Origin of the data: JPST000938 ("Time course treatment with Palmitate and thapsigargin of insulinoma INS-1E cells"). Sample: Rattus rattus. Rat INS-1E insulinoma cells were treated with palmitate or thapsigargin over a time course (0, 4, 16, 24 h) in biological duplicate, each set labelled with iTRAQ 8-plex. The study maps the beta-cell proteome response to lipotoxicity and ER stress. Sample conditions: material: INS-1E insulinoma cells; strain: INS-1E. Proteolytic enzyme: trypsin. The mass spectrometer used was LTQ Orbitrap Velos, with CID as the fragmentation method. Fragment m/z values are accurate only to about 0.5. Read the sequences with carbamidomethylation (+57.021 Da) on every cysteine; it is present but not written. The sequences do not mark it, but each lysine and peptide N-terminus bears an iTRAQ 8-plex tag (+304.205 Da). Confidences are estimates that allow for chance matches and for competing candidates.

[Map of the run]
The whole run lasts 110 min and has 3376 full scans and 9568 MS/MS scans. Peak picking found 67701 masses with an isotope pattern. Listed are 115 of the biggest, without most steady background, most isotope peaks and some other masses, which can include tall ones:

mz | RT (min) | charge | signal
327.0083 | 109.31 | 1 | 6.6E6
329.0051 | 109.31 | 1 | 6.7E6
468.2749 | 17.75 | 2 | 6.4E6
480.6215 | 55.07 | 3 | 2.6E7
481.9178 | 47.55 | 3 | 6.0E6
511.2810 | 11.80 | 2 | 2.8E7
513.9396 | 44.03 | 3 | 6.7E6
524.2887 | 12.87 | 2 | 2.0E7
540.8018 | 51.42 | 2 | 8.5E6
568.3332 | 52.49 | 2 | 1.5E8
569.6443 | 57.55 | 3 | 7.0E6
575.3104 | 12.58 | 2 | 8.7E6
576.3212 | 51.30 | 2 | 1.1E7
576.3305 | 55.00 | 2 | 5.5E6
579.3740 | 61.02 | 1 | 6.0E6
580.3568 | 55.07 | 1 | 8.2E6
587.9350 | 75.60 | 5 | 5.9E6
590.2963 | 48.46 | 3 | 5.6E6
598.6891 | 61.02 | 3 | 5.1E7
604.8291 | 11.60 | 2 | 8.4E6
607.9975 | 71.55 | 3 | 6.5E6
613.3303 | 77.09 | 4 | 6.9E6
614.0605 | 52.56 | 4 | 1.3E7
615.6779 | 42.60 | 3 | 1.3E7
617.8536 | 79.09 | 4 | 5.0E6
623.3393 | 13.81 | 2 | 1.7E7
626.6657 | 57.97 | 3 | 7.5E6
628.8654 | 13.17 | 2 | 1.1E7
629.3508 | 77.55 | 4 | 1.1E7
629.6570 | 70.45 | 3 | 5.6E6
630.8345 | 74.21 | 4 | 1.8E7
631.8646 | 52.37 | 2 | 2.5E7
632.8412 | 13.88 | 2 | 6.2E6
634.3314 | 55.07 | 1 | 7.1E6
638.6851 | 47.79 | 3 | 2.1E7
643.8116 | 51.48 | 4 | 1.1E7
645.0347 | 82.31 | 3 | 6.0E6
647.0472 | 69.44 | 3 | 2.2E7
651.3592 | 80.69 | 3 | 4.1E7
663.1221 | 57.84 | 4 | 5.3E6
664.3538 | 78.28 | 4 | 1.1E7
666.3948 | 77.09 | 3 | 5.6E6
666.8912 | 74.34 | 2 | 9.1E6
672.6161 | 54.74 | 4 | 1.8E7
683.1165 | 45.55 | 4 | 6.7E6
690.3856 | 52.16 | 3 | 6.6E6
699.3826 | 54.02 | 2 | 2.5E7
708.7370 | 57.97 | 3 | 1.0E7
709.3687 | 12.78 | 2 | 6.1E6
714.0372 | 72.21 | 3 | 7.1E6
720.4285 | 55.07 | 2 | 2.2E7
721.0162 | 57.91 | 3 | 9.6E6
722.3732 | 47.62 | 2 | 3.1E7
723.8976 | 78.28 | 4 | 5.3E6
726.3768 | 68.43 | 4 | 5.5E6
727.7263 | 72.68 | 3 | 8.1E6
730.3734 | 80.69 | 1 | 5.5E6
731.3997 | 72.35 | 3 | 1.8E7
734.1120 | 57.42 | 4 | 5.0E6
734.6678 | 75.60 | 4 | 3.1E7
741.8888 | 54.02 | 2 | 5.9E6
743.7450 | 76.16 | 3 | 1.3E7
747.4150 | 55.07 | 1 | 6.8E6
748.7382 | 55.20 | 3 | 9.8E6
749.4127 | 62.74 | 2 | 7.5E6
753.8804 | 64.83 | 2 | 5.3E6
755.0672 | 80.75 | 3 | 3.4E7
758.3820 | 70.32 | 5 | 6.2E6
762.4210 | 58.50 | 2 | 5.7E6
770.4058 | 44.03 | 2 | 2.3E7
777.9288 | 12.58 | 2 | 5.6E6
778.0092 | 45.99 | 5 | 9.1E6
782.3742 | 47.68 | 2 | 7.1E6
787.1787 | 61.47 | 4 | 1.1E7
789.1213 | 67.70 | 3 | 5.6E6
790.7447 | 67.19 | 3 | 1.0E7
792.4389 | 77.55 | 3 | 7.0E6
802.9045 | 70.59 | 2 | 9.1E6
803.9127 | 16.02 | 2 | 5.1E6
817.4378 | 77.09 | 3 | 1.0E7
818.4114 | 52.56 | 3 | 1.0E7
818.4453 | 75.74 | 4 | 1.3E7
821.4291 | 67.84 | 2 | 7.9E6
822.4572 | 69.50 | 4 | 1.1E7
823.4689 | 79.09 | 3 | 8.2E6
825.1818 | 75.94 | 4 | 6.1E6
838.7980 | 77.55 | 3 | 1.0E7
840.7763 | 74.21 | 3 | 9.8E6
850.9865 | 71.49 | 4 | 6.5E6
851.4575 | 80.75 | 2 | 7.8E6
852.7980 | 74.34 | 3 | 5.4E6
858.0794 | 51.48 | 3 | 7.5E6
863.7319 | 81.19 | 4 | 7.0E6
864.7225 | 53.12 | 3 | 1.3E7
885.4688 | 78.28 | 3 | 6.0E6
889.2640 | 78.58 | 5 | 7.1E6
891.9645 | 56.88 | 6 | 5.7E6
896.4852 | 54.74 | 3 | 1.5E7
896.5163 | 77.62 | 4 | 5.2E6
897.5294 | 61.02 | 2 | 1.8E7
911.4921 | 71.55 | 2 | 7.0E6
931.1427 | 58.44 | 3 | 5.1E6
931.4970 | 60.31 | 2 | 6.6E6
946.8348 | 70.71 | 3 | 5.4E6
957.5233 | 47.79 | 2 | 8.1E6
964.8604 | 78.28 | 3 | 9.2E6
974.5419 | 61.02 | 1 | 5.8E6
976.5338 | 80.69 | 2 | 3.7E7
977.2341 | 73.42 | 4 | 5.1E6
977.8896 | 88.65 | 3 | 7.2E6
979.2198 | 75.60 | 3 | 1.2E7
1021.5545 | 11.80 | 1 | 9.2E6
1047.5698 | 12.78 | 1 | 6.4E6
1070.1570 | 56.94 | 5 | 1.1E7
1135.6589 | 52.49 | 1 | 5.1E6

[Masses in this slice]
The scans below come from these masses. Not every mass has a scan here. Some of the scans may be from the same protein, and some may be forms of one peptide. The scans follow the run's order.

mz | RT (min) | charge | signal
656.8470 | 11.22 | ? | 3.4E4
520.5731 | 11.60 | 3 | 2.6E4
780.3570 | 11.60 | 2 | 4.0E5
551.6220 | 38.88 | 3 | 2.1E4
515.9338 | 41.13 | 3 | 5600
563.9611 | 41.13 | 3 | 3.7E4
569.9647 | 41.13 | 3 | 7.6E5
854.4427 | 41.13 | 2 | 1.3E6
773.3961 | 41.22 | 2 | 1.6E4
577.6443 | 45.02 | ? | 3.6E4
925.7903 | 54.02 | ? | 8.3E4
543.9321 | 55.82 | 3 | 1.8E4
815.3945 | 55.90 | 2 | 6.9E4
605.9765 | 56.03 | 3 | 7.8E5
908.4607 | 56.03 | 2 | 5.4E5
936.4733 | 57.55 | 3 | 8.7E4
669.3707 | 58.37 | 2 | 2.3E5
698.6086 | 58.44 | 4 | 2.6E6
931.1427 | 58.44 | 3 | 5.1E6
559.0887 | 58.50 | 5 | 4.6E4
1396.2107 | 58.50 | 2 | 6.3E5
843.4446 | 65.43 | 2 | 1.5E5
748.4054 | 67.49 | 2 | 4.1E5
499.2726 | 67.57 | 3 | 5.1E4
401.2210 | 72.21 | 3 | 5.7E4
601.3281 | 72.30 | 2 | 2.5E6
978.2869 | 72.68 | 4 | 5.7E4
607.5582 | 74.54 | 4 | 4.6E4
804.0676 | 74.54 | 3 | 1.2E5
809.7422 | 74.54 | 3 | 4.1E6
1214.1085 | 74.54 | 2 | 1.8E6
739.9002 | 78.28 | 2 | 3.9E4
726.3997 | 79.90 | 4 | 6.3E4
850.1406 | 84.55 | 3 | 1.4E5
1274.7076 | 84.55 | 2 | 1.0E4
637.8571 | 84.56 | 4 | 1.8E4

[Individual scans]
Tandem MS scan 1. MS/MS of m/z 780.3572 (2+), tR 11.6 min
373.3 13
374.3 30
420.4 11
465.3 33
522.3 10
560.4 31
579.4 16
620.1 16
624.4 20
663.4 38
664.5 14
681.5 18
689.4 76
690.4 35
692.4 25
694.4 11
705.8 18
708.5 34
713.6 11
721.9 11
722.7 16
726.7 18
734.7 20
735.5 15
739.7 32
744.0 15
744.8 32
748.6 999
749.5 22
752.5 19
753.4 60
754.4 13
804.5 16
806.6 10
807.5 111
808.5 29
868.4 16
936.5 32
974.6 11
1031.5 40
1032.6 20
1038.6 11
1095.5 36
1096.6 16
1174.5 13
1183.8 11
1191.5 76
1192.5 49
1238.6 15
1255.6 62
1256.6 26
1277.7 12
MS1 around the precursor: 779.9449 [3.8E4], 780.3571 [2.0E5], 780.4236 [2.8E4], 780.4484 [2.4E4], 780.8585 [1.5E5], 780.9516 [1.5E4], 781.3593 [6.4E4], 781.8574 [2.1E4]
Possible sequences:
1. CGGIDEM(+15.99)QSSR (prob. 0.90)
Assignments: 465.3: b1 | 624.4: y5 | 692.4: b4 | 753.4: y6 | 754.4: y6 M+1 | 807.5: b5 | 808.5: b5 M+1 | 936.5: b6 | 1095.5: y10 | 1096.6: y10 M+1

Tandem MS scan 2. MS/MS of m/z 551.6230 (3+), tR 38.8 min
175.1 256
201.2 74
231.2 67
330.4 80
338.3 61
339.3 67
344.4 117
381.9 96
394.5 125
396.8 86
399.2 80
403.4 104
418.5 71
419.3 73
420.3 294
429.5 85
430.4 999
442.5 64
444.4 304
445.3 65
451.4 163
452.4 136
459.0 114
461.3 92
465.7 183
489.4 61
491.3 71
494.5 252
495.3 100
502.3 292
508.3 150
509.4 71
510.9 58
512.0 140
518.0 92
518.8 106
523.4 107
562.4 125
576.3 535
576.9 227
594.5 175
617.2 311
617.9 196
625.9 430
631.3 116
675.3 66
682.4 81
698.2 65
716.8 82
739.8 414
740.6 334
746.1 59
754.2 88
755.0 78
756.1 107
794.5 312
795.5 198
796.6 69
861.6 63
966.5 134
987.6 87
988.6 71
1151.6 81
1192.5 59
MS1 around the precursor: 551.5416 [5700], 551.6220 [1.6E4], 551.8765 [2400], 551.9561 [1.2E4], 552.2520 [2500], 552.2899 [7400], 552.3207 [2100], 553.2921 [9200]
Possible sequences:
1. RPEGDYEVLDR (prob. 0.99)
Assignments: 175.1: y1 | 231.2: b1++ | 344.4: b3++ | 403.4: y3 | 430.4: b5++ | 461.3: b1 | 502.3: y4 | 512.0: b6++ | 576.3: b7++ | 625.9: b8++ | 631.3: y5 | 682.4: b9++ | 739.8: b10++ | 794.5: y6 | 795.5: y6 M+1 | 966.5: y8 | 1151.6: b7 | 1192.5: y10

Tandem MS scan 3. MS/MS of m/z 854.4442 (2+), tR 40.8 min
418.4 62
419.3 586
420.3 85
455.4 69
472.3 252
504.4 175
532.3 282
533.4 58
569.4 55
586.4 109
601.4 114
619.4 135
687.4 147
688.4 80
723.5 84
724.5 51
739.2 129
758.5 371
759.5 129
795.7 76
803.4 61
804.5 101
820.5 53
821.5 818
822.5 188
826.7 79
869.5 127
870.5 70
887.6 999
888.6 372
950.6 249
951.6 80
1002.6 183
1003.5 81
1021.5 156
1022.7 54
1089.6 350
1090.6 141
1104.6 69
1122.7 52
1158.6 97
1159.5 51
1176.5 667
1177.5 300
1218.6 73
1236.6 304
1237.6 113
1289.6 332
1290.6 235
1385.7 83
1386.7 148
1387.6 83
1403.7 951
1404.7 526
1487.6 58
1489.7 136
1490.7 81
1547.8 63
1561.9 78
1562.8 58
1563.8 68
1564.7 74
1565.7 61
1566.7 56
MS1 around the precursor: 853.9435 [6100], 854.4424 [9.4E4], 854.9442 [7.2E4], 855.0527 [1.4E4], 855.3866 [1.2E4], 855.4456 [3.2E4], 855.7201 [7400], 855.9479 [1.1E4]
Possible sequences:
1. NLSSDEATNPISR (prob. 0.99)
Assignments: 419.3: b1 | 420.3: b1 M+1 | 455.4: y4-NH3 | 472.3: y4 | 504.4: a2 | 532.3: b2 | 533.4: b2 M+1 | 569.4: y5-NH3 | 586.4: y5 | 601.4: b3-H2O | 619.4: b3 | 687.4: y6 | 758.5: y7 | 759.5: y7 M+1 | 803.4: b5-H2O | 804.5: b5-NH3 | 821.5: b5 | 822.5: b5 M+1 | 869.5: y8-H2O | 887.6: y8 | 888.6: y8 M+1 | 950.6: b6 | 951.6: b6 M+1 | 1002.6: y9 | 1021.5: b7 | 1022.7: b7 M+1 | 1089.6: y10 | 1090.6: y10 M+1 | 1104.6: b8-H2O | 1122.7: b8 | 1158.6: y11-H2O | 1176.5: y11 | 1177.5: y11 M+1 | 1218.6: b9-H2O | 1236.6: b9 | 1237.6: b9 M+1 | 1289.6: y12 | 1290.6: y12 M+1

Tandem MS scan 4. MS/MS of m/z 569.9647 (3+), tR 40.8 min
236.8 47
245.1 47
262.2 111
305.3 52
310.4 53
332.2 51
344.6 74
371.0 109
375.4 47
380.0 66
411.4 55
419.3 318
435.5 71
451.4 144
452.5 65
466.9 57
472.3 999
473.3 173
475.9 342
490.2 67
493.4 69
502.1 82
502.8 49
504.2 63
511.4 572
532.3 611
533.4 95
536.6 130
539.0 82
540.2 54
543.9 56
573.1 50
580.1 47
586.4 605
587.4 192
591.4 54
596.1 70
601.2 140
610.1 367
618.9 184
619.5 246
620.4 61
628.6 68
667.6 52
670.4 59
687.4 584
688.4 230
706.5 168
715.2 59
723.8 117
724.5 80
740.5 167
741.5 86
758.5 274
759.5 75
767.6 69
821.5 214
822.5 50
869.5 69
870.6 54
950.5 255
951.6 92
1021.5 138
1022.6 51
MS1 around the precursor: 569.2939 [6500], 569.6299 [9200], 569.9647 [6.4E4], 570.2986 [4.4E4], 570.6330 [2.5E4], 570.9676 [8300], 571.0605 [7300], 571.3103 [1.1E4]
Same neutral mass as scan 3, in a different charge state and at about the same time. The peaks in common include that scan's b2, b3, b5, b6, b7, y4, y5 and y6.
Possible sequences:
1. NLSSDEATNPISR (prob. 0.99)
Assignments: 236.8: y4++ | 245.1: y2-NH3 | 262.2: y2 | 375.4: y3 | 419.3: b1 | 472.3: y4 | 473.3: y4 M+1 | 475.9: b6++ | 502.1: y9++ | 511.4: b7++ | 532.3: b2 | 533.4: b2 M+1 | 586.4: y5 | 587.4: y5 M+1 | 591.4: a3 | 610.1: b9-H2O++ | 618.9: b9++ | 619.5: b3 | 620.4: b3 M+1 | 670.4: y6-NH3 | 687.4: y6 | 706.5: b4 | 723.8: b11++ | 740.5: y7-H2O | 741.5: y7-H2O M+1 | 758.5: y7 or b12-H2O++ | 767.6: b12++ | 821.5: b5 | 822.5: b5 M+1 | 869.5: y8-H2O | 950.5: b6 | 951.6: b6 M+1 | 1021.5: b7 | 1022.6: b7 M+1

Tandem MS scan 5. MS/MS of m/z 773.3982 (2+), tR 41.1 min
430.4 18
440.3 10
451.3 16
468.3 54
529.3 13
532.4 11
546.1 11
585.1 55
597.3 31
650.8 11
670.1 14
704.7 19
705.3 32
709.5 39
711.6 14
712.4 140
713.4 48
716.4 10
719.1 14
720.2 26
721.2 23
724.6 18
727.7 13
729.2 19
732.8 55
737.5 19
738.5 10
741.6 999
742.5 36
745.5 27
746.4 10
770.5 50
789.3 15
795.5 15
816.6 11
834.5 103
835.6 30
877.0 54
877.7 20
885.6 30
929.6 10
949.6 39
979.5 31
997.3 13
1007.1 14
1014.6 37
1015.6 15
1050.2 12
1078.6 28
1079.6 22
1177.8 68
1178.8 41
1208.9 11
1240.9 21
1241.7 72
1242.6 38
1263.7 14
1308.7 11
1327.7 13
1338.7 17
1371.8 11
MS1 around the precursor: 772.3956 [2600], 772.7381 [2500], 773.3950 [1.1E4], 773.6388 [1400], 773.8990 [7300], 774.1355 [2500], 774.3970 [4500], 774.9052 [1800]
Possible sequences:
1. YEDGM(+15.99)TVGVVR (prob. 0.90)
Assignments: 468.3: b1 | 597.3: b2 | 712.4: b3 | 713.4: b3 M+1 | 834.5: y8 | 835.6: y8 M+1 | 949.6: y9 | 1078.6: y10 | 1079.6: y10 M+1

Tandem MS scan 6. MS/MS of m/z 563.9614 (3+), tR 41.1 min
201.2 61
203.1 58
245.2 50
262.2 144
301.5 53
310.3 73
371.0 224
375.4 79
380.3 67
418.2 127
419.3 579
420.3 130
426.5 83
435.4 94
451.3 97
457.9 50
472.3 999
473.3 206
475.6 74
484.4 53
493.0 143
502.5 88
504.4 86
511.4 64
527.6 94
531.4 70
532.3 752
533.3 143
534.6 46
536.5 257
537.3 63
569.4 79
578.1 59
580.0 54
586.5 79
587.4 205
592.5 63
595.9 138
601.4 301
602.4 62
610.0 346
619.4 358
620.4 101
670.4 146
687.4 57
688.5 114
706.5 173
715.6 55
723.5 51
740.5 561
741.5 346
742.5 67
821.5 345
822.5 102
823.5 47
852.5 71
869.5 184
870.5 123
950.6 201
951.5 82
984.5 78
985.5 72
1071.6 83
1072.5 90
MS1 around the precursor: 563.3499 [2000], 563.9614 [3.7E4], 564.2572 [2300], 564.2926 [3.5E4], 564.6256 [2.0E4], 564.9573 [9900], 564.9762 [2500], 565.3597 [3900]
Possible sequences:
1. NLSSDEAT(-18.01)NPISR (prob. 0.40)
2. something unlisted (prob. 0.60)
Assignments: 245.2: y2-NH3 | 262.2: y2 | 371.0: y7++ | 375.4: y3 | 419.3: b1 | 420.3: b1 M+1 | 426.5: y8-H2O++ | 435.4: y8++ | 472.3: y4 | 473.3: y4 M+1 | 493.0: y9++ | 502.5: b7-H2O++ | 504.4: a2 | 511.4: b7++ | 532.3: b2 | 533.3: b2 M+1 | 536.5: y10++ | 569.4: y5-NH3 | 580.0: y11++ | 586.5: y5 | 610.0: b9++ | 619.4: b3 | 620.4: b3 M+1 | 688.5: b4-H2O | 706.5: b4 | 723.5: y7-NH3 | 740.5: y7 | 741.5: y7 M+1 | 821.5: b5 | 822.5: b5 M+1 | 852.5: y8-NH3 | 869.5: y8 | 870.5: y8 M+1 | 950.6: b6 | 951.5: b6 M+1 | 984.5: y9 | 1071.6: y10

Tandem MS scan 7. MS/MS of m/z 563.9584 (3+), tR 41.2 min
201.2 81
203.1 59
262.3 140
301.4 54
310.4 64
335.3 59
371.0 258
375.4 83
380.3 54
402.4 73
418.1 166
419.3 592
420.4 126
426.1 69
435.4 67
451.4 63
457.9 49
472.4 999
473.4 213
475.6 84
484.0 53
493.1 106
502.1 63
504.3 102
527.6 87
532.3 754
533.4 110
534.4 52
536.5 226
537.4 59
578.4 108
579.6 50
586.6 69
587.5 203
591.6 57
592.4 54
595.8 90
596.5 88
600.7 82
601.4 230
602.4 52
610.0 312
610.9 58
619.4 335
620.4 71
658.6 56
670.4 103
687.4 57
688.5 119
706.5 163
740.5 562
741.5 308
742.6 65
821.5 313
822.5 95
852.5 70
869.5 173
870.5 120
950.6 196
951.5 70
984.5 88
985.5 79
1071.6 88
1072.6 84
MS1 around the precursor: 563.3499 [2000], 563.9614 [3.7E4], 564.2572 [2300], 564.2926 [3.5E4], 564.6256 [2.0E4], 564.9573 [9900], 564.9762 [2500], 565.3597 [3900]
Possible sequences:
1. NLSSDEAT(-18.01)NPISR (prob. 0.35)
2. something unlisted (prob. 0.65)
Assignments: 262.3: y2 | 335.3: y6++ | 371.0: y7++ | 375.4: y3 | 419.3: b1 | 420.4: b1 M+1 | 435.4: y8++ | 472.4: y4 | 473.4: y4 M+1 | 484.0: y9-H2O++ | 493.1: y9++ | 527.6: y10-H2O++ | 532.3: b2 | 533.4: b2 M+1 | 536.5: y10++ | 601.4: b3-H2O | 610.0: b9++ | 619.4: b3 | 620.4: b3 M+1 | 658.6: b10++ | 688.5: b4-H2O | 706.5: b4 | 740.5: y7 | 741.5: y7 M+1 | 821.5: b5 | 822.5: b5 M+1 | 852.5: y8-NH3 | 869.5: y8 | 870.5: y8 M+1 | 950.6: b6 | 951.5: b6 M+1 | 984.5: y9 | 1071.6: y10

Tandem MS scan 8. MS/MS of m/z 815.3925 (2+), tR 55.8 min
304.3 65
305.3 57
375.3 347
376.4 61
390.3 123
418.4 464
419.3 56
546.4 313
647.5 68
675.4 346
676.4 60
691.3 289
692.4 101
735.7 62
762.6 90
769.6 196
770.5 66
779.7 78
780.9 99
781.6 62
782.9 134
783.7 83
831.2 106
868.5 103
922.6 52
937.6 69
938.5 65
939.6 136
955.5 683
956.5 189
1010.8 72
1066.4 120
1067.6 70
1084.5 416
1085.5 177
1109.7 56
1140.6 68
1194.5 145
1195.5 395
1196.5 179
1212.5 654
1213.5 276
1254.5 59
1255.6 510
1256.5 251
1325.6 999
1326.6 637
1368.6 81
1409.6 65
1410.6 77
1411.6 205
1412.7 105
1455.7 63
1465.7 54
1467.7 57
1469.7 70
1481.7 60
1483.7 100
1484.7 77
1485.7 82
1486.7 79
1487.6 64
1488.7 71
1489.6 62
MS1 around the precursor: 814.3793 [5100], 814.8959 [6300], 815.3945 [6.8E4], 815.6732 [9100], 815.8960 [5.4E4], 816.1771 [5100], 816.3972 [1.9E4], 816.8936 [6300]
Possible sequences:
1. LQESCW(+31.99)DLSR (prob. 0.90)
Assignments: 375.3: y3 | 376.4: y3 M+1 | 390.3: a1 | 418.4: b1 | 419.3: b1 M+1 | 546.4: b2 | 647.5: a3 | 675.4: b3 | 676.4: b3 M+1 | 691.3: y5-NH3 | 692.4: y5-NH3 M+1 | 762.6: b4 | 868.5: y6 | 922.6: b5 | 937.6: y7-H2O | 955.5: y7 | 956.5: y7 M+1 | 1066.4: y8-H2O | 1067.6: y8-H2O M+1 | 1084.5: y8 | 1085.5: y8 M+1 | 1140.6: b6 | 1194.5: y9-H2O | 1195.5: y9-NH3 | 1196.5: y9-NH3 M+1 | 1212.5: y9 | 1213.5: y9 M+1 | 1255.6: b7 | 1256.5: b7 M+1 | 1368.6: b8 | 1455.7: b9

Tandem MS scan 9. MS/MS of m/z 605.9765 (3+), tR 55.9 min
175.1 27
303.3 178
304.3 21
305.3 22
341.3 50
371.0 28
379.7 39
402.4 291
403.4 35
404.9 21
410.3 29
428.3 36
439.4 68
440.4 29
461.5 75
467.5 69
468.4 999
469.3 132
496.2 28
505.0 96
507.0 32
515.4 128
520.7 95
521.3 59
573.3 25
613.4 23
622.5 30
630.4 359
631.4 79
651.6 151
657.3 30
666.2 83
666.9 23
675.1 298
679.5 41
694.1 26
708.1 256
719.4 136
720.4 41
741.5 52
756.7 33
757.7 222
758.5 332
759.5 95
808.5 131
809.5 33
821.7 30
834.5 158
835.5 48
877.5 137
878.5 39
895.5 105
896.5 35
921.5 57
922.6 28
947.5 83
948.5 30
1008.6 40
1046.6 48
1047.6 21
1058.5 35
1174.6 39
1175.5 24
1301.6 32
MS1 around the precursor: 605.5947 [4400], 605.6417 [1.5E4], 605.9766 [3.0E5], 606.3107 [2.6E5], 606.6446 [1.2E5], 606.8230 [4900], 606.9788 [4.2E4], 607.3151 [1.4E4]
Possible sequences:
1. YPGGESYQDLVQR (prob. 0.99)
Assignments: 175.1: y1 | 303.3: y2 | 379.7: y6++ | 402.4: y3 | 403.4: y3 M+1 | 439.4: b6-H2O++ | 461.5: y7++ | 468.4: b1 | 469.3: b1 M+1 | 505.0: y8++ | 515.4: y4 | 520.7: b7-H2O++ | 613.4: y5-NH3 | 622.5: b3 | 630.4: y5 | 631.4: y5 M+1 | 651.6: b9++ | 666.2: y12-H2O++ | 675.1: y12++ | 679.5: b4 | 708.1: b10++ | 741.5: y6-NH3 | 757.7: b11++ | 758.5: y6 | 759.5: y6 M+1 | 808.5: b5 | 809.5: b5 M+1 | 821.7: b12++ | 877.5: b6-H2O | 878.5: b6-H2O M+1 | 895.5: b6 | 896.5: b6 M+1 | 921.5: y7 | 922.6: y7 M+1 | 1008.6: y8 | 1058.5: b7 | 1301.6: b9

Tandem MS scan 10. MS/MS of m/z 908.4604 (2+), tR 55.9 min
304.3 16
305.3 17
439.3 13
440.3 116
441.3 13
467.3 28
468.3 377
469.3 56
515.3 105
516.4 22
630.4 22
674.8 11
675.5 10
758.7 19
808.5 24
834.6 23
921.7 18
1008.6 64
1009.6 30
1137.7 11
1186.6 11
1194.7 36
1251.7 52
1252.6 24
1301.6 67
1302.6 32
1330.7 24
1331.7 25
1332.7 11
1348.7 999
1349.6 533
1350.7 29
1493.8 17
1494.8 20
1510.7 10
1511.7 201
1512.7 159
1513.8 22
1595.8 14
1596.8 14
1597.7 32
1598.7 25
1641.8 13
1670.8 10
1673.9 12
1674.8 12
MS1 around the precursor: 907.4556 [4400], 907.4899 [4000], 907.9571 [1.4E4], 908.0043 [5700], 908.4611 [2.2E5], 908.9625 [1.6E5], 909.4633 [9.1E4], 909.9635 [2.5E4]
The same neutral mass as scan 9, at another charge and at about the same time. Shared peaks include scan 9's b1, b5, b9, y4, y5 and y8.
Possible sequences:
1. YPGGESYQDLVQR (prob. 0.99)
Assignments: 440.3: a1 | 468.3: b1 | 469.3: b1 M+1 | 515.3: y4 | 516.4: y4 M+1 | 630.4: y5 | 808.5: b5 | 1008.6: y8 | 1009.6: y8 M+1 | 1186.6: b8 | 1194.7: y10 | 1251.7: y11 | 1252.6: y11 M+1 | 1301.6: b9 | 1302.6: b9 M+1 | 1330.7: y12-H2O | 1331.7: y12-NH3 | 1332.7: y12-NH3 M+1 | 1348.7: y12 | 1349.6: y12 M+1 | 1513.8: b11

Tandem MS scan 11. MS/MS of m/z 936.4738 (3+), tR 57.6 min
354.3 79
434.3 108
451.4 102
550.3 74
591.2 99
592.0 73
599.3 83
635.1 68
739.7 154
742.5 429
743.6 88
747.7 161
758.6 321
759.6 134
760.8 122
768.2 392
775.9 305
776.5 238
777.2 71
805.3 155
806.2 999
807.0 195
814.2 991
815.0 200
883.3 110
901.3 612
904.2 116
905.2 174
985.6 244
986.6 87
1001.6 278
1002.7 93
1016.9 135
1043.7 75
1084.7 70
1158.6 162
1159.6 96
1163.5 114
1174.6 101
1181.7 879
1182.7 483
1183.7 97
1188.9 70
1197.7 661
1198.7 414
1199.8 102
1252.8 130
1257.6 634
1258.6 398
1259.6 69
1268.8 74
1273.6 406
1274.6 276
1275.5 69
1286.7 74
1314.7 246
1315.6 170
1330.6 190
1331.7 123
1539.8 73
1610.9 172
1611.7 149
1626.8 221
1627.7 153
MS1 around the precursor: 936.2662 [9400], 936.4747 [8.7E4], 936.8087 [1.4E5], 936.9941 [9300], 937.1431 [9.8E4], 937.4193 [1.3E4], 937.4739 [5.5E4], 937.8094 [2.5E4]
Possible sequences: unassigned

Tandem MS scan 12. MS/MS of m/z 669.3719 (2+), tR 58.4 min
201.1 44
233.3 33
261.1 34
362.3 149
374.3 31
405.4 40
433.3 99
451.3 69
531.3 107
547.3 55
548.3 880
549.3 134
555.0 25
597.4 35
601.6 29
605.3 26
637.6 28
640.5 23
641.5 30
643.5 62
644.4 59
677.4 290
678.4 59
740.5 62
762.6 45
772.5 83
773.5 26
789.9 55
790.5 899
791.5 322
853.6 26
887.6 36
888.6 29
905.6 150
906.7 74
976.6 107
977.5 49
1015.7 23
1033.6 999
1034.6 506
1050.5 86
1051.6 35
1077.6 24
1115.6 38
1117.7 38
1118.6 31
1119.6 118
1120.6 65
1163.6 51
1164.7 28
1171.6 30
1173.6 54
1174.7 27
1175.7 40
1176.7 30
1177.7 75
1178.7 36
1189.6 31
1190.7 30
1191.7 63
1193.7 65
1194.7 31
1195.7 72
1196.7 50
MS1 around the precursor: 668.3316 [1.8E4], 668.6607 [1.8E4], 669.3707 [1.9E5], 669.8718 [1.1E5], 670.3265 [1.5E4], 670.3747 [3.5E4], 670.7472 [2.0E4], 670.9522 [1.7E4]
Possible sequences:
1. GADELPYLR (prob. 0.99)
Assignments: 362.3: b1 | 405.4: a2 | 433.3: b2 | 451.3: y3 | 531.3: b3-NH3 or y4-NH3 | 548.3: b3 or y4 | 643.5: y5-H2O | 677.4: b4 | 678.4: b4 M+1 | 772.5: b5-H2O or y6-H2O | 790.5: y6 | 791.5: y6 M+1 | 905.6: y7 | 906.7: y7 M+1 | 976.6: y8 | 977.5: y8 M+1 | 1050.5: b7 | 1051.6: b7 M+1 | 1163.6: b8 | 1164.7: b8 M+1

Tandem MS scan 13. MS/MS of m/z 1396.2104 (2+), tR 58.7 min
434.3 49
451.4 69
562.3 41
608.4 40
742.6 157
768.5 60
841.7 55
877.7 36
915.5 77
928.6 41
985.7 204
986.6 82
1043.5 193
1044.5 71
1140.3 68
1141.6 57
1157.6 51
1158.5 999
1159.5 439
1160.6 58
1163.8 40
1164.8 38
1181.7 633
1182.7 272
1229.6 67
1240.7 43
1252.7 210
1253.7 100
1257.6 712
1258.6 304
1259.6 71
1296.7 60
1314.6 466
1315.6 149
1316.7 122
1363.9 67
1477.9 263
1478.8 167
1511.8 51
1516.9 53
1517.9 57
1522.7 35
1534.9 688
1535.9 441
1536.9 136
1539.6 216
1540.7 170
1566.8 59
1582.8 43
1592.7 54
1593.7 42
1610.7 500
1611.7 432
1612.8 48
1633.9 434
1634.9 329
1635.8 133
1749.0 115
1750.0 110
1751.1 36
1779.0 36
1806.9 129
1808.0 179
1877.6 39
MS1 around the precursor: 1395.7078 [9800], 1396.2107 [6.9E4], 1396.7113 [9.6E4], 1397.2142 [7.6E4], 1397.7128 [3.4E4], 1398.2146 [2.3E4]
Possible sequences:
1. ESSCFQDVGPQAPVGSVYQK (prob. 0.99)
Assignments: 451.4: y1 | 562.3: y2-NH3 | 608.4: b3 | 742.6: y3 | 841.7: y4 | 915.5: b5 | 928.6: y5 | 985.7: y6 | 986.6: y6 M+1 | 1043.5: b6 | 1044.5: b6 M+1 | 1141.6: b7-NH3 | 1158.5: b7 | 1159.5: b7 M+1 | 1163.8: y8-H2O | 1181.7: y8 | 1182.7: y8 M+1 | 1229.6: a8 | 1240.7: b8-NH3 | 1252.7: y9 | 1253.7: y9 M+1 | 1257.6: b8 | 1258.6: b8 M+1 | 1296.7: b9-H2O | 1314.6: b9 | 1315.6: b9 M+1 | 1477.9: y11 | 1478.8: y11 M+1 | 1516.9: y12-H2O | 1517.9: y12-NH3 | 1522.7: b11-NH3 | 1534.9: y12 | 1535.9: y12 M+1 | 1539.6: b11 | 1540.7: b11 M+1 | 1582.8: a12 | 1592.7: b12-H2O | 1610.7: b12 | 1611.7: b12 M+1 | 1633.9: y13 | 1634.9: y13 M+1 | 1749.0: y14 | 1750.0: y14 M+1 | 1806.9: b14 | 1808.0: b14 M+1

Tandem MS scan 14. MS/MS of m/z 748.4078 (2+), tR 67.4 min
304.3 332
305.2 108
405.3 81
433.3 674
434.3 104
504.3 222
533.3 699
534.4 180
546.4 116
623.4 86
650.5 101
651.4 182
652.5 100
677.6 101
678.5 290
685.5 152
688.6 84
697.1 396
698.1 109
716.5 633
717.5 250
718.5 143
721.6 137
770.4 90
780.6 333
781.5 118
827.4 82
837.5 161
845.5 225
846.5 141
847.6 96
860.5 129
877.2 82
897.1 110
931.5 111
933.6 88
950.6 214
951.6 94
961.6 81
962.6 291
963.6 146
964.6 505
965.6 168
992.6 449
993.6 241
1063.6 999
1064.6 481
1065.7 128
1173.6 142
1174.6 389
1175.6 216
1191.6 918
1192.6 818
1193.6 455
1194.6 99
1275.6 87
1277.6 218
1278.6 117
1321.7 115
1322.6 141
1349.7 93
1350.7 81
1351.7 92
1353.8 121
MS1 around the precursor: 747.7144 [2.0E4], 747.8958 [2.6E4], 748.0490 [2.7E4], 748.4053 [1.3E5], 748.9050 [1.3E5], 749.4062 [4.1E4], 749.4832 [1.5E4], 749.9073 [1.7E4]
Possible sequences:
1. QAFEGLLEER (prob. 0.99)
Assignments: 304.3: y2 | 405.3: a1 | 433.3: b1 or y3 | 504.3: b2 | 546.4: y4 | 623.4: a3 | 651.4: b3 | 652.5: b3 M+1 | 716.5: y6 | 717.5: y6 M+1 | 780.6: b4 | 781.5: b4 M+1 | 837.5: b5 | 845.5: y7 | 846.5: y7 M+1 | 933.6: b6-NH3 | 950.6: b6 | 951.6: b6 M+1 | 992.6: y8 | 993.6: y8 M+1 | 1063.6: y9 | 1064.6: y9 M+1 | 1321.7: b9

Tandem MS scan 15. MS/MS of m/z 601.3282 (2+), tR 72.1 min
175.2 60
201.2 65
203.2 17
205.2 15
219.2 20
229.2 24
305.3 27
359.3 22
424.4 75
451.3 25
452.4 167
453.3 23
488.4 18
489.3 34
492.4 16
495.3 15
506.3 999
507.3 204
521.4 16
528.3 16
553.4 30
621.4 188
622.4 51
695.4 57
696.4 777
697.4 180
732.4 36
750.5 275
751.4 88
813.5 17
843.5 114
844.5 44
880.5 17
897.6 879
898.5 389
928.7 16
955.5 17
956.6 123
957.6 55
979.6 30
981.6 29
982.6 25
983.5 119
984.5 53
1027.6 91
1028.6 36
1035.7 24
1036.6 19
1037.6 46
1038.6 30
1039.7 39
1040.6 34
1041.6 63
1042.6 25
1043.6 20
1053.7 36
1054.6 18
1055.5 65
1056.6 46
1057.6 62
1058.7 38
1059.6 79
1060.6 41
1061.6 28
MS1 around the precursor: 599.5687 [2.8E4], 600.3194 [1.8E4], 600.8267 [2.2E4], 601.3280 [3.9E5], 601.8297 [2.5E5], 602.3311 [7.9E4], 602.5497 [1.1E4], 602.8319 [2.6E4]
Possible sequences:
1. FEDFLAR (prob. 0.99)
Assignments: 175.2: y1 | 229.2: y2-NH3 | 359.3: y3 | 424.4: a1 | 452.4: b1 | 453.3: b1 M+1 | 489.3: y4-NH3 | 506.3: y4 | 507.3: y4 M+1 | 553.4: a2 | 621.4: y5 | 622.4: y5 M+1 | 696.4: b3 | 697.4: b3 M+1 | 732.4: y6-H2O | 750.5: y6 | 751.4: y6 M+1 | 843.5: b4 | 844.5: b4 M+1 | 956.6: b5 | 957.6: b5 M+1 | 1027.6: b6 | 1028.6: b6 M+1

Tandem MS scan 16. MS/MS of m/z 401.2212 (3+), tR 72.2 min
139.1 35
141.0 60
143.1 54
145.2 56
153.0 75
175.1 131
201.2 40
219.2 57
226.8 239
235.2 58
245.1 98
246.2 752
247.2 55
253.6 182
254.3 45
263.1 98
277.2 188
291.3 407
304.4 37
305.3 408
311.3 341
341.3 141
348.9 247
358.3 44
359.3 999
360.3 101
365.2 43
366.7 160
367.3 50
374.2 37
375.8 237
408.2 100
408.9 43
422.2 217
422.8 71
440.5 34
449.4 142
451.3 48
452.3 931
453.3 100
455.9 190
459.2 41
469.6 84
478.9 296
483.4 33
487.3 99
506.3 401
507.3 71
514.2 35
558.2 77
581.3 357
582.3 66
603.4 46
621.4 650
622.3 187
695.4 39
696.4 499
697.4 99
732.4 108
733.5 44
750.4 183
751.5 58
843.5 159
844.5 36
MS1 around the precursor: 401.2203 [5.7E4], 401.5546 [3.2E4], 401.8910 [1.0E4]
Same neutral mass as scan 15, in a different charge state and at about the same time. Shared peaks include scan 15's b1, b3, b4, y1, y3, y4, y5 and y6.
Possible sequences:
1. FEDFLAR (prob. 0.99)
Assignments: 175.1: y1 | 226.8: b1++ | 246.2: y2 | 253.6: y4++ | 291.3: b2++ | 311.3: y5++ | 341.3: y3-H2O | 348.9: b3++ | 359.3: y3 | 360.3: y3 M+1 | 375.8: y6++ | 422.2: b4++ | 452.3: b1 | 453.3: b1 M+1 | 478.9: b5++ | 506.3: y4 | 507.3: y4 M+1 | 581.3: b2 | 582.3: b2 M+1 | 603.4: y5-H2O | 621.4: y5 | 622.3: y5 M+1 | 696.4: b3 | 697.4: b3 M+1 | 732.4: y6-H2O | 733.5: y6-H2O M+1 | 750.4: y6 | 751.5: y6 M+1 | 843.5: b4 | 844.5: b4 M+1

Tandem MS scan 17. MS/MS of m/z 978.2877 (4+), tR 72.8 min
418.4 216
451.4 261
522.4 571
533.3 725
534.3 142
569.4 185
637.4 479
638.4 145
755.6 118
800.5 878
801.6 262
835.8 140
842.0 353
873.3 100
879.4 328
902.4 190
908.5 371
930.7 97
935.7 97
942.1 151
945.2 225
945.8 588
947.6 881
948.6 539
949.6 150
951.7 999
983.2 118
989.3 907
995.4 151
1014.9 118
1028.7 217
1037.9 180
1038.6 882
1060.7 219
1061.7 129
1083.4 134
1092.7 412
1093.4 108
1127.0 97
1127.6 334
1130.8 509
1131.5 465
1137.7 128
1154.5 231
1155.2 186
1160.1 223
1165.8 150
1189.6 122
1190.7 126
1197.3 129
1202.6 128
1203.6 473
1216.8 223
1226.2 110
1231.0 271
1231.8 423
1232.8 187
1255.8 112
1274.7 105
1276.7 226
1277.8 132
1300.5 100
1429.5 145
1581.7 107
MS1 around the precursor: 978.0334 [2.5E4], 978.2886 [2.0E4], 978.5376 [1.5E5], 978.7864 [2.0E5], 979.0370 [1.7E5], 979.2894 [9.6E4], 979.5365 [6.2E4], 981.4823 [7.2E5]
Possible sequences:
1. INGKDSIEKEHVEEISELFYDAK (prob. 0.98)
Assignments: 418.4: b1 | 451.4: y1 | 522.4: y2 | 637.4: y3 | 638.4: y3 M+1 | 800.5: y4 | 801.6: y4 M+1 | 947.6: y5 | 948.6: y5 M+1 | 1037.9: b19+++ | 1060.7: y6 | 1061.7: y6 M+1 | 1127.0: y21+++ | 1189.6: y7 | 1276.7: y8 | 1277.8: y8 M+1

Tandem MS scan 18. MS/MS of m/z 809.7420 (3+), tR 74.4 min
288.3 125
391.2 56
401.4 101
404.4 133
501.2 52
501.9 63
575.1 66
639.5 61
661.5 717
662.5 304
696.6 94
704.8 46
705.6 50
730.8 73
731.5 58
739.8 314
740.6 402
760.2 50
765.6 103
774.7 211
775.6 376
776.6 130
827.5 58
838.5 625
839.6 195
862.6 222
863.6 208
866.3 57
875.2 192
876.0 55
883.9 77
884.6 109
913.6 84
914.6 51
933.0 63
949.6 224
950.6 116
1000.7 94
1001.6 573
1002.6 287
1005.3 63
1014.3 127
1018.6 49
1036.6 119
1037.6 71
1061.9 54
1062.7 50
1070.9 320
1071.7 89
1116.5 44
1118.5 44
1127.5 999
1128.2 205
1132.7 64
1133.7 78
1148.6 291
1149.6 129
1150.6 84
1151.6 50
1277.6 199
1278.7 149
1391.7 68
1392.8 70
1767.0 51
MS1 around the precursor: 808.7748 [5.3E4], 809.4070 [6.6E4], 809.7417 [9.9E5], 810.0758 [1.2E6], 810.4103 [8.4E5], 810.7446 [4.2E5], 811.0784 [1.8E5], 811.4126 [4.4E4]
Possible sequences:
1. VGDYVYFENSSSNPYLIR (prob. 0.99)
Assignments: 288.3: y2 | 401.4: y3 | 404.4: b1 | 639.5: b8++ | 661.5: y5 | 662.5: y5 M+1 | 696.6: b9++ | 704.8: y12-H2O++ | 739.8: b10++ | 774.7: b11-H2O++ | 775.6: y6 | 776.6: y6 M+1 | 838.5: b5 | 839.6: b5 M+1 | 862.6: y7 | 875.2: b13-H2O++ | 883.9: b13++ | 949.6: y8 | 950.6: y8 M+1 | 1001.6: b6 | 1002.6: b6 M+1 | 1014.3: b15++ | 1018.6: y9-H2O | 1036.6: y9 | 1037.6: y9 M+1 | 1070.9: b16++ | 1127.5: b17++ | 1132.7: y10-H2O | 1148.6: b7 | 1149.6: b7 M+1 | 1277.6: b8 | 1278.7: b8 M+1 | 1391.7: b9 | 1392.8: b9 M+1 | 1767.0: b13

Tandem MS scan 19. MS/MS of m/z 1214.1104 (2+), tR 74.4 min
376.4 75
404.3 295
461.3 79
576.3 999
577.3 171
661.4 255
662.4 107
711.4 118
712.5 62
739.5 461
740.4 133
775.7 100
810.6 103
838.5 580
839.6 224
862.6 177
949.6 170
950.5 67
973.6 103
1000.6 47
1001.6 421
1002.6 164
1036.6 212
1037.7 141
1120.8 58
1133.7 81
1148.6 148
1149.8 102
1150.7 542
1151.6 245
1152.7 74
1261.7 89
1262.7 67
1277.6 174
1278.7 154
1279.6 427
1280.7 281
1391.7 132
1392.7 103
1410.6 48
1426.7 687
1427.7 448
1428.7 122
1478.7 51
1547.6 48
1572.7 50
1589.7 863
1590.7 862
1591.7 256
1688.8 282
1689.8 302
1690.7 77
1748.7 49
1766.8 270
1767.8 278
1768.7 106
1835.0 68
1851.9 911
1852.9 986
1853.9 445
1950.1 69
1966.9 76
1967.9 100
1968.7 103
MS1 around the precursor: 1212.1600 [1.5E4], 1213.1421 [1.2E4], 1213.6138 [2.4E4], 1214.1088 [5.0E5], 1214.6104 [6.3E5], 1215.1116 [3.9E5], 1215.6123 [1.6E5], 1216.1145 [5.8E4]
The same neutral mass as scan 18, at another charge and at about the same time. Shared peaks include that scan's b7, b8, b9, b13, y5, y7, y8 and y9.
Possible sequences:
1. VGDYVYFENSSSNPYLIR (prob. 0.99)
Assignments: 376.4: a1 | 404.3: b1 | 461.3: b2 | 576.3: b3 | 577.3: b3 M+1 | 661.4: y5 | 662.4: y5 M+1 | 711.4: a4 | 739.5: b4 | 740.4: b4 M+1 | 810.6: a5 | 838.5: b5 | 839.6: b5 M+1 | 862.6: y7 | 949.6: y8 | 950.5: y8 M+1 | 973.6: a6 | 1001.6: b6 | 1002.6: b6 M+1 | 1036.6: y9 | 1037.7: y9 M+1 | 1120.8: a7 | 1148.6: b7 | 1149.8: b7 M+1 | 1150.7: y10 | 1151.6: y10 M+1 | 1261.7: y11-H2O | 1277.6: b8 | 1278.7: b8 M+1 | 1279.6: y11 | 1280.7: y11 M+1 | 1391.7: b9 | 1392.7: b9 M+1 | 1426.7: y12 | 1427.7: y12 M+1 | 1478.7: b10 | 1572.7: y13-NH3 | 1589.7: y13 | 1590.7: y13 M+1 | 1688.8: y14 | 1689.8: y14 M+1 | 1748.7: b13-H2O | 1766.8: b13 | 1767.8: b13 M+1 | 1835.0: y15-NH3 | 1851.9: y15 | 1852.9: y15 M+1 | 1966.9: y16 | 1967.9: y16 M+1

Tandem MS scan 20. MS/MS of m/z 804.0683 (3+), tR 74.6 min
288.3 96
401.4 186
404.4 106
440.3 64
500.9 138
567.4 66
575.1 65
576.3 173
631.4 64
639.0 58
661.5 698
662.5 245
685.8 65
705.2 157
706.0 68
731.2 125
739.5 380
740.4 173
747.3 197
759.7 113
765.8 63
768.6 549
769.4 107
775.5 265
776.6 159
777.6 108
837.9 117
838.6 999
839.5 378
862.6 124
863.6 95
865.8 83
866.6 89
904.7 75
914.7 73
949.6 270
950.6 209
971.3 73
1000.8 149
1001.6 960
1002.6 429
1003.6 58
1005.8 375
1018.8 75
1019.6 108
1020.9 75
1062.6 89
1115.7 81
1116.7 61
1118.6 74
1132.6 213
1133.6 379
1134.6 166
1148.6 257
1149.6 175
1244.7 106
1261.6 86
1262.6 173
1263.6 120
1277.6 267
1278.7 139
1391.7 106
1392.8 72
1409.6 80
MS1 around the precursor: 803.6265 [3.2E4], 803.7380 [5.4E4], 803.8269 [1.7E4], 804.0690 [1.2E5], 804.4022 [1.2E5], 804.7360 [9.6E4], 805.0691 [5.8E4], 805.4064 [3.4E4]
Possible sequences: none found

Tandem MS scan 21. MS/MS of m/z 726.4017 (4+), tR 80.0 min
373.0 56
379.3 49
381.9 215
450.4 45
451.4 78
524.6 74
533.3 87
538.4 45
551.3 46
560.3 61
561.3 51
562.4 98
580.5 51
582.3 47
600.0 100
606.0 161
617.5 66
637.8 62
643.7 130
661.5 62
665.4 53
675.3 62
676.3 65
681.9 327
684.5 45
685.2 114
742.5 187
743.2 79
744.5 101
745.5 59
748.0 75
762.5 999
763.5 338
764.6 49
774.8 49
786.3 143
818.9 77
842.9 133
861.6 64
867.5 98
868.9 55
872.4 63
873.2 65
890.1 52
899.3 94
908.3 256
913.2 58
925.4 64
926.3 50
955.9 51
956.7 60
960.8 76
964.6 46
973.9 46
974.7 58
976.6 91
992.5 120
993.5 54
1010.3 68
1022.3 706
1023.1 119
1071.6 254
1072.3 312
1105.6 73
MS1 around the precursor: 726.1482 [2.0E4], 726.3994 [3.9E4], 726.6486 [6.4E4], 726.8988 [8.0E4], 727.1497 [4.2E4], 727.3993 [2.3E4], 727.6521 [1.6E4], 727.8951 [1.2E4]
Possible sequences:
1. AQAELSSFKILLDDTQSEAAR as its M+1 isotope (prob. 0.60)
2. something unlisted (prob. 0.40)
Assignments: 381.9: y7++ | 533.3: y5 | 661.5: y6 | 744.5: y7-H2O | 745.5: y7-H2O M+1 | 762.5: y7 | 763.5: y7 M+1 | 786.3: b9++ | 842.9: b10++ or y20+++ | 899.3: b11++ | 992.5: y9 | 993.5: y9 M+1 | 1105.6: y10

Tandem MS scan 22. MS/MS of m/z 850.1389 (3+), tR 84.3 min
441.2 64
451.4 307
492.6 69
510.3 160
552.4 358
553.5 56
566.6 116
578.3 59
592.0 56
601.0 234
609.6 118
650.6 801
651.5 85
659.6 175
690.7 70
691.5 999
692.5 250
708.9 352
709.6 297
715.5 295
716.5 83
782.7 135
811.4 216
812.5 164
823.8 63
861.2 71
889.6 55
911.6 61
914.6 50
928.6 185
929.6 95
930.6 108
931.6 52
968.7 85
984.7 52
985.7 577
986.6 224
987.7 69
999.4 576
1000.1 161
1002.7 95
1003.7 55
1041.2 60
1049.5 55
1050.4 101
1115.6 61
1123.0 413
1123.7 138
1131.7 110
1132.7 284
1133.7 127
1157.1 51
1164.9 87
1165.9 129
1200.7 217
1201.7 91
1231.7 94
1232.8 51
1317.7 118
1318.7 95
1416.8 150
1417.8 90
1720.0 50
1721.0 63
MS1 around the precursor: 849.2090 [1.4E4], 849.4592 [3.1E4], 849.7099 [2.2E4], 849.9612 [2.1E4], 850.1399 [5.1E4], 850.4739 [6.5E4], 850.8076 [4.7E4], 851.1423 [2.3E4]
Possible sequences:
1. DSAIPTLESVVFGVNYTK (prob. 0.99)
Assignments: 451.4: y1 | 552.4: y2 | 553.5: y2 M+1 | 578.3: b3 | 601.0: b9-H2O++ | 650.6: b10-H2O++ | 659.6: b10++ | 691.5: b4 | 692.5: b4 M+1 | 708.9: b11++ | 709.6: y10++ | 715.5: y3 | 716.5: y3 M+1 | 782.7: b12++ | 811.4: b13++ or y4-H2O | 889.6: b6 | 911.6: y5-NH3 | 928.6: y5 | 968.7: y6-NH3 | 984.7: b7-H2O | 985.7: y6 | 986.6: y6 M+1 | 999.4: b16++ | 1002.7: b7 | 1003.7: b7 M+1 | 1115.6: y7-NH3 | 1131.7: b8 | 1132.7: y7 | 1133.7: y7 M+1 | 1200.7: b9-H2O | 1201.7: b9-H2O M+1 | 1231.7: y8 | 1232.8: y8 M+1 | 1317.7: b10 | 1318.7: b10 M+1 | 1416.8: b11 | 1720.0: b14 | 1721.0: b14 M+1

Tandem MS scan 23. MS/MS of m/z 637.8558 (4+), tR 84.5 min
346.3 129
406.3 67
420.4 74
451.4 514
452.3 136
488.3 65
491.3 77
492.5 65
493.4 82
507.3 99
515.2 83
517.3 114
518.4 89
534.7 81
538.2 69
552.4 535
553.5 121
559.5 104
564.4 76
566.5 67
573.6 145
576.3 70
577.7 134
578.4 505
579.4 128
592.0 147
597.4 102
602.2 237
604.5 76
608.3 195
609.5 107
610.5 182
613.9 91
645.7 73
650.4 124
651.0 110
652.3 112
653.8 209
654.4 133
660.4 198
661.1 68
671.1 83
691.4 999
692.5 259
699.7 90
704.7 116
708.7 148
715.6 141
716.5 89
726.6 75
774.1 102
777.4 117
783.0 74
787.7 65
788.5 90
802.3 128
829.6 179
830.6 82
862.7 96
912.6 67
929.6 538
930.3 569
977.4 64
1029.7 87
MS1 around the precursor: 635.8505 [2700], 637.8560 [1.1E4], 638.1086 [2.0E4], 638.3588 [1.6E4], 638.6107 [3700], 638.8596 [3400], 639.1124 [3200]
Same neutral mass as scan 22, at another charge and at about the same time. Recurring here: that scan's b3, b4, y1 and y2.
Possible sequences:
1. DSAIPTLESVVFGVNYTK (prob. 0.99)
Assignments: 420.4: b1 | 451.4: y1 | 452.3: y1 M+1 | 507.3: b2 | 552.4: y2 | 553.5: y2 M+1 | 578.4: b3 | 579.4: b3 M+1 | 650.4: b10-H2O++ | 691.4: b4 | 692.5: b4 M+1 | 774.1: y11++ | 788.5: b5 | 829.6: y4 | 929.6: y14++

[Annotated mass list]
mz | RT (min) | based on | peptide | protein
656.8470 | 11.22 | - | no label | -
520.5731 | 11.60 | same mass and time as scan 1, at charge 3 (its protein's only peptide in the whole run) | CGGIDEM(+15.99)QSSR | Znf148 (rests on one peptide)
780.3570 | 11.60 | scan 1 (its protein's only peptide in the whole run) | CGGIDEM(+15.99)QSSR | Znf148 (rests on one peptide)
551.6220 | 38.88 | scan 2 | RPEGDYEVLDR | Golgb1
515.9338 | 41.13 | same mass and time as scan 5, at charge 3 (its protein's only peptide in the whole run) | YEDGM(+15.99)TVGVVR | Fbln1 (rests on one peptide)
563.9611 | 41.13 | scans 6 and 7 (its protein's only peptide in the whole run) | NLSSDEAT(-18.01)NPISR (only a guess) | Nufip2, if the peptide is right (rests on one peptide)
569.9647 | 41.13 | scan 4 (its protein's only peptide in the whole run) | NLSSDEATNPISR | Nufip2 (rests on one peptide)
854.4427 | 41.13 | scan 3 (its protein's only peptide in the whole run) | NLSSDEATNPISR | Nufip2 (rests on one peptide)
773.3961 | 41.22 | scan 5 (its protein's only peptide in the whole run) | YEDGM(+15.99)TVGVVR | Fbln1 (rests on one peptide)
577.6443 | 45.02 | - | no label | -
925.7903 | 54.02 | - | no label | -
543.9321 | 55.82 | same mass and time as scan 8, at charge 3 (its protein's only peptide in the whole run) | LQESCW(+31.99)DLSR | Tcf20 (rests on one peptide)
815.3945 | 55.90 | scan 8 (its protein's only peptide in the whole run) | LQESCW(+31.99)DLSR | Tcf20 (rests on one peptide)
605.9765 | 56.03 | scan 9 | YPGGESYQDLVQR | Pfkfb2
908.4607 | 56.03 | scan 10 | YPGGESYQDLVQR | Pfkfb2
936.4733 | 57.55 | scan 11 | no label | -
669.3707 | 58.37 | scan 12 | GADELPYLR | Pfkfb2
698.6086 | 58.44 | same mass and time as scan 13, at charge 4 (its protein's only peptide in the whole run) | ESSCFQDVGPQAPVGSVYQK | Dbnl (rests on one peptide)
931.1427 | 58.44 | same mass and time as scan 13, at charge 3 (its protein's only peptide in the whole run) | ESSCFQDVGPQAPVGSVYQK | Dbnl (rests on one peptide)
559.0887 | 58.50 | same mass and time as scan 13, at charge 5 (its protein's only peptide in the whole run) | ESSCFQDVGPQAPVGSVYQK | Dbnl (rests on one peptide)
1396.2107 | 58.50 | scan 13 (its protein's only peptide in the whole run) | ESSCFQDVGPQAPVGSVYQK | Dbnl (rests on one peptide)
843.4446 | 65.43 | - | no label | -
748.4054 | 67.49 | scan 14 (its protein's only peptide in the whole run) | QAFEGLLEER | Miga2 (rests on one peptide)
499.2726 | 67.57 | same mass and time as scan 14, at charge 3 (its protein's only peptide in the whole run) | QAFEGLLEER | Miga2 (rests on one peptide)
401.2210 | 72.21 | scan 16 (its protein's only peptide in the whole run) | FEDFLAR | Ogdhl (rests on one peptide)
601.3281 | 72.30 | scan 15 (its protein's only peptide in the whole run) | FEDFLAR | Ogdhl (rests on one peptide)
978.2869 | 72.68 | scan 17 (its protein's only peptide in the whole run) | INGKDSIEKEHVEEISELFYDAK | Ruvbl1 (rests on one peptide)
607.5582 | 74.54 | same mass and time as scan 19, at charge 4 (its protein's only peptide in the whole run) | VGDYVYFENSSSNPYLIR | Mta1 (rests on one peptide)
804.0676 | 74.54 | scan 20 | no label | -
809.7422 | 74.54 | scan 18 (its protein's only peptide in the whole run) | VGDYVYFENSSSNPYLIR | Mta1 (rests on one peptide)
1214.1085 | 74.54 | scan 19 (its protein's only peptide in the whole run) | VGDYVYFENSSSNPYLIR | Mta1 (rests on one peptide)
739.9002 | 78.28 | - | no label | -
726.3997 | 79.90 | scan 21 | AQAELSSFKILLDDTQSEAAR as its M+1 isotope (uncertain) | Golgb1, if the peptide is right
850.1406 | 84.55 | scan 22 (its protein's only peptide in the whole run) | DSAIPTLESVVFGVNYTK | Fam135a (rests on one peptide)
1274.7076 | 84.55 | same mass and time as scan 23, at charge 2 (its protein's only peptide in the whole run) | DSAIPTLESVVFGVNYTK | Fam135a (rests on one peptide)
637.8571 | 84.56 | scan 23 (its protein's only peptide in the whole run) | DSAIPTLESVVFGVNYTK | Fam135a (rests on one peptide)

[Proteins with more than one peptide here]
- Scans 9, 10 and 12: 2 peptides of 6-phosphofructo-2-kinase/fructose-2,6-bisphosphatase 2 (Pfkfb2, Q9JJH5, Rattus norvegicus). These scans cover residues 363-375 and 409-417 of its 557 residues.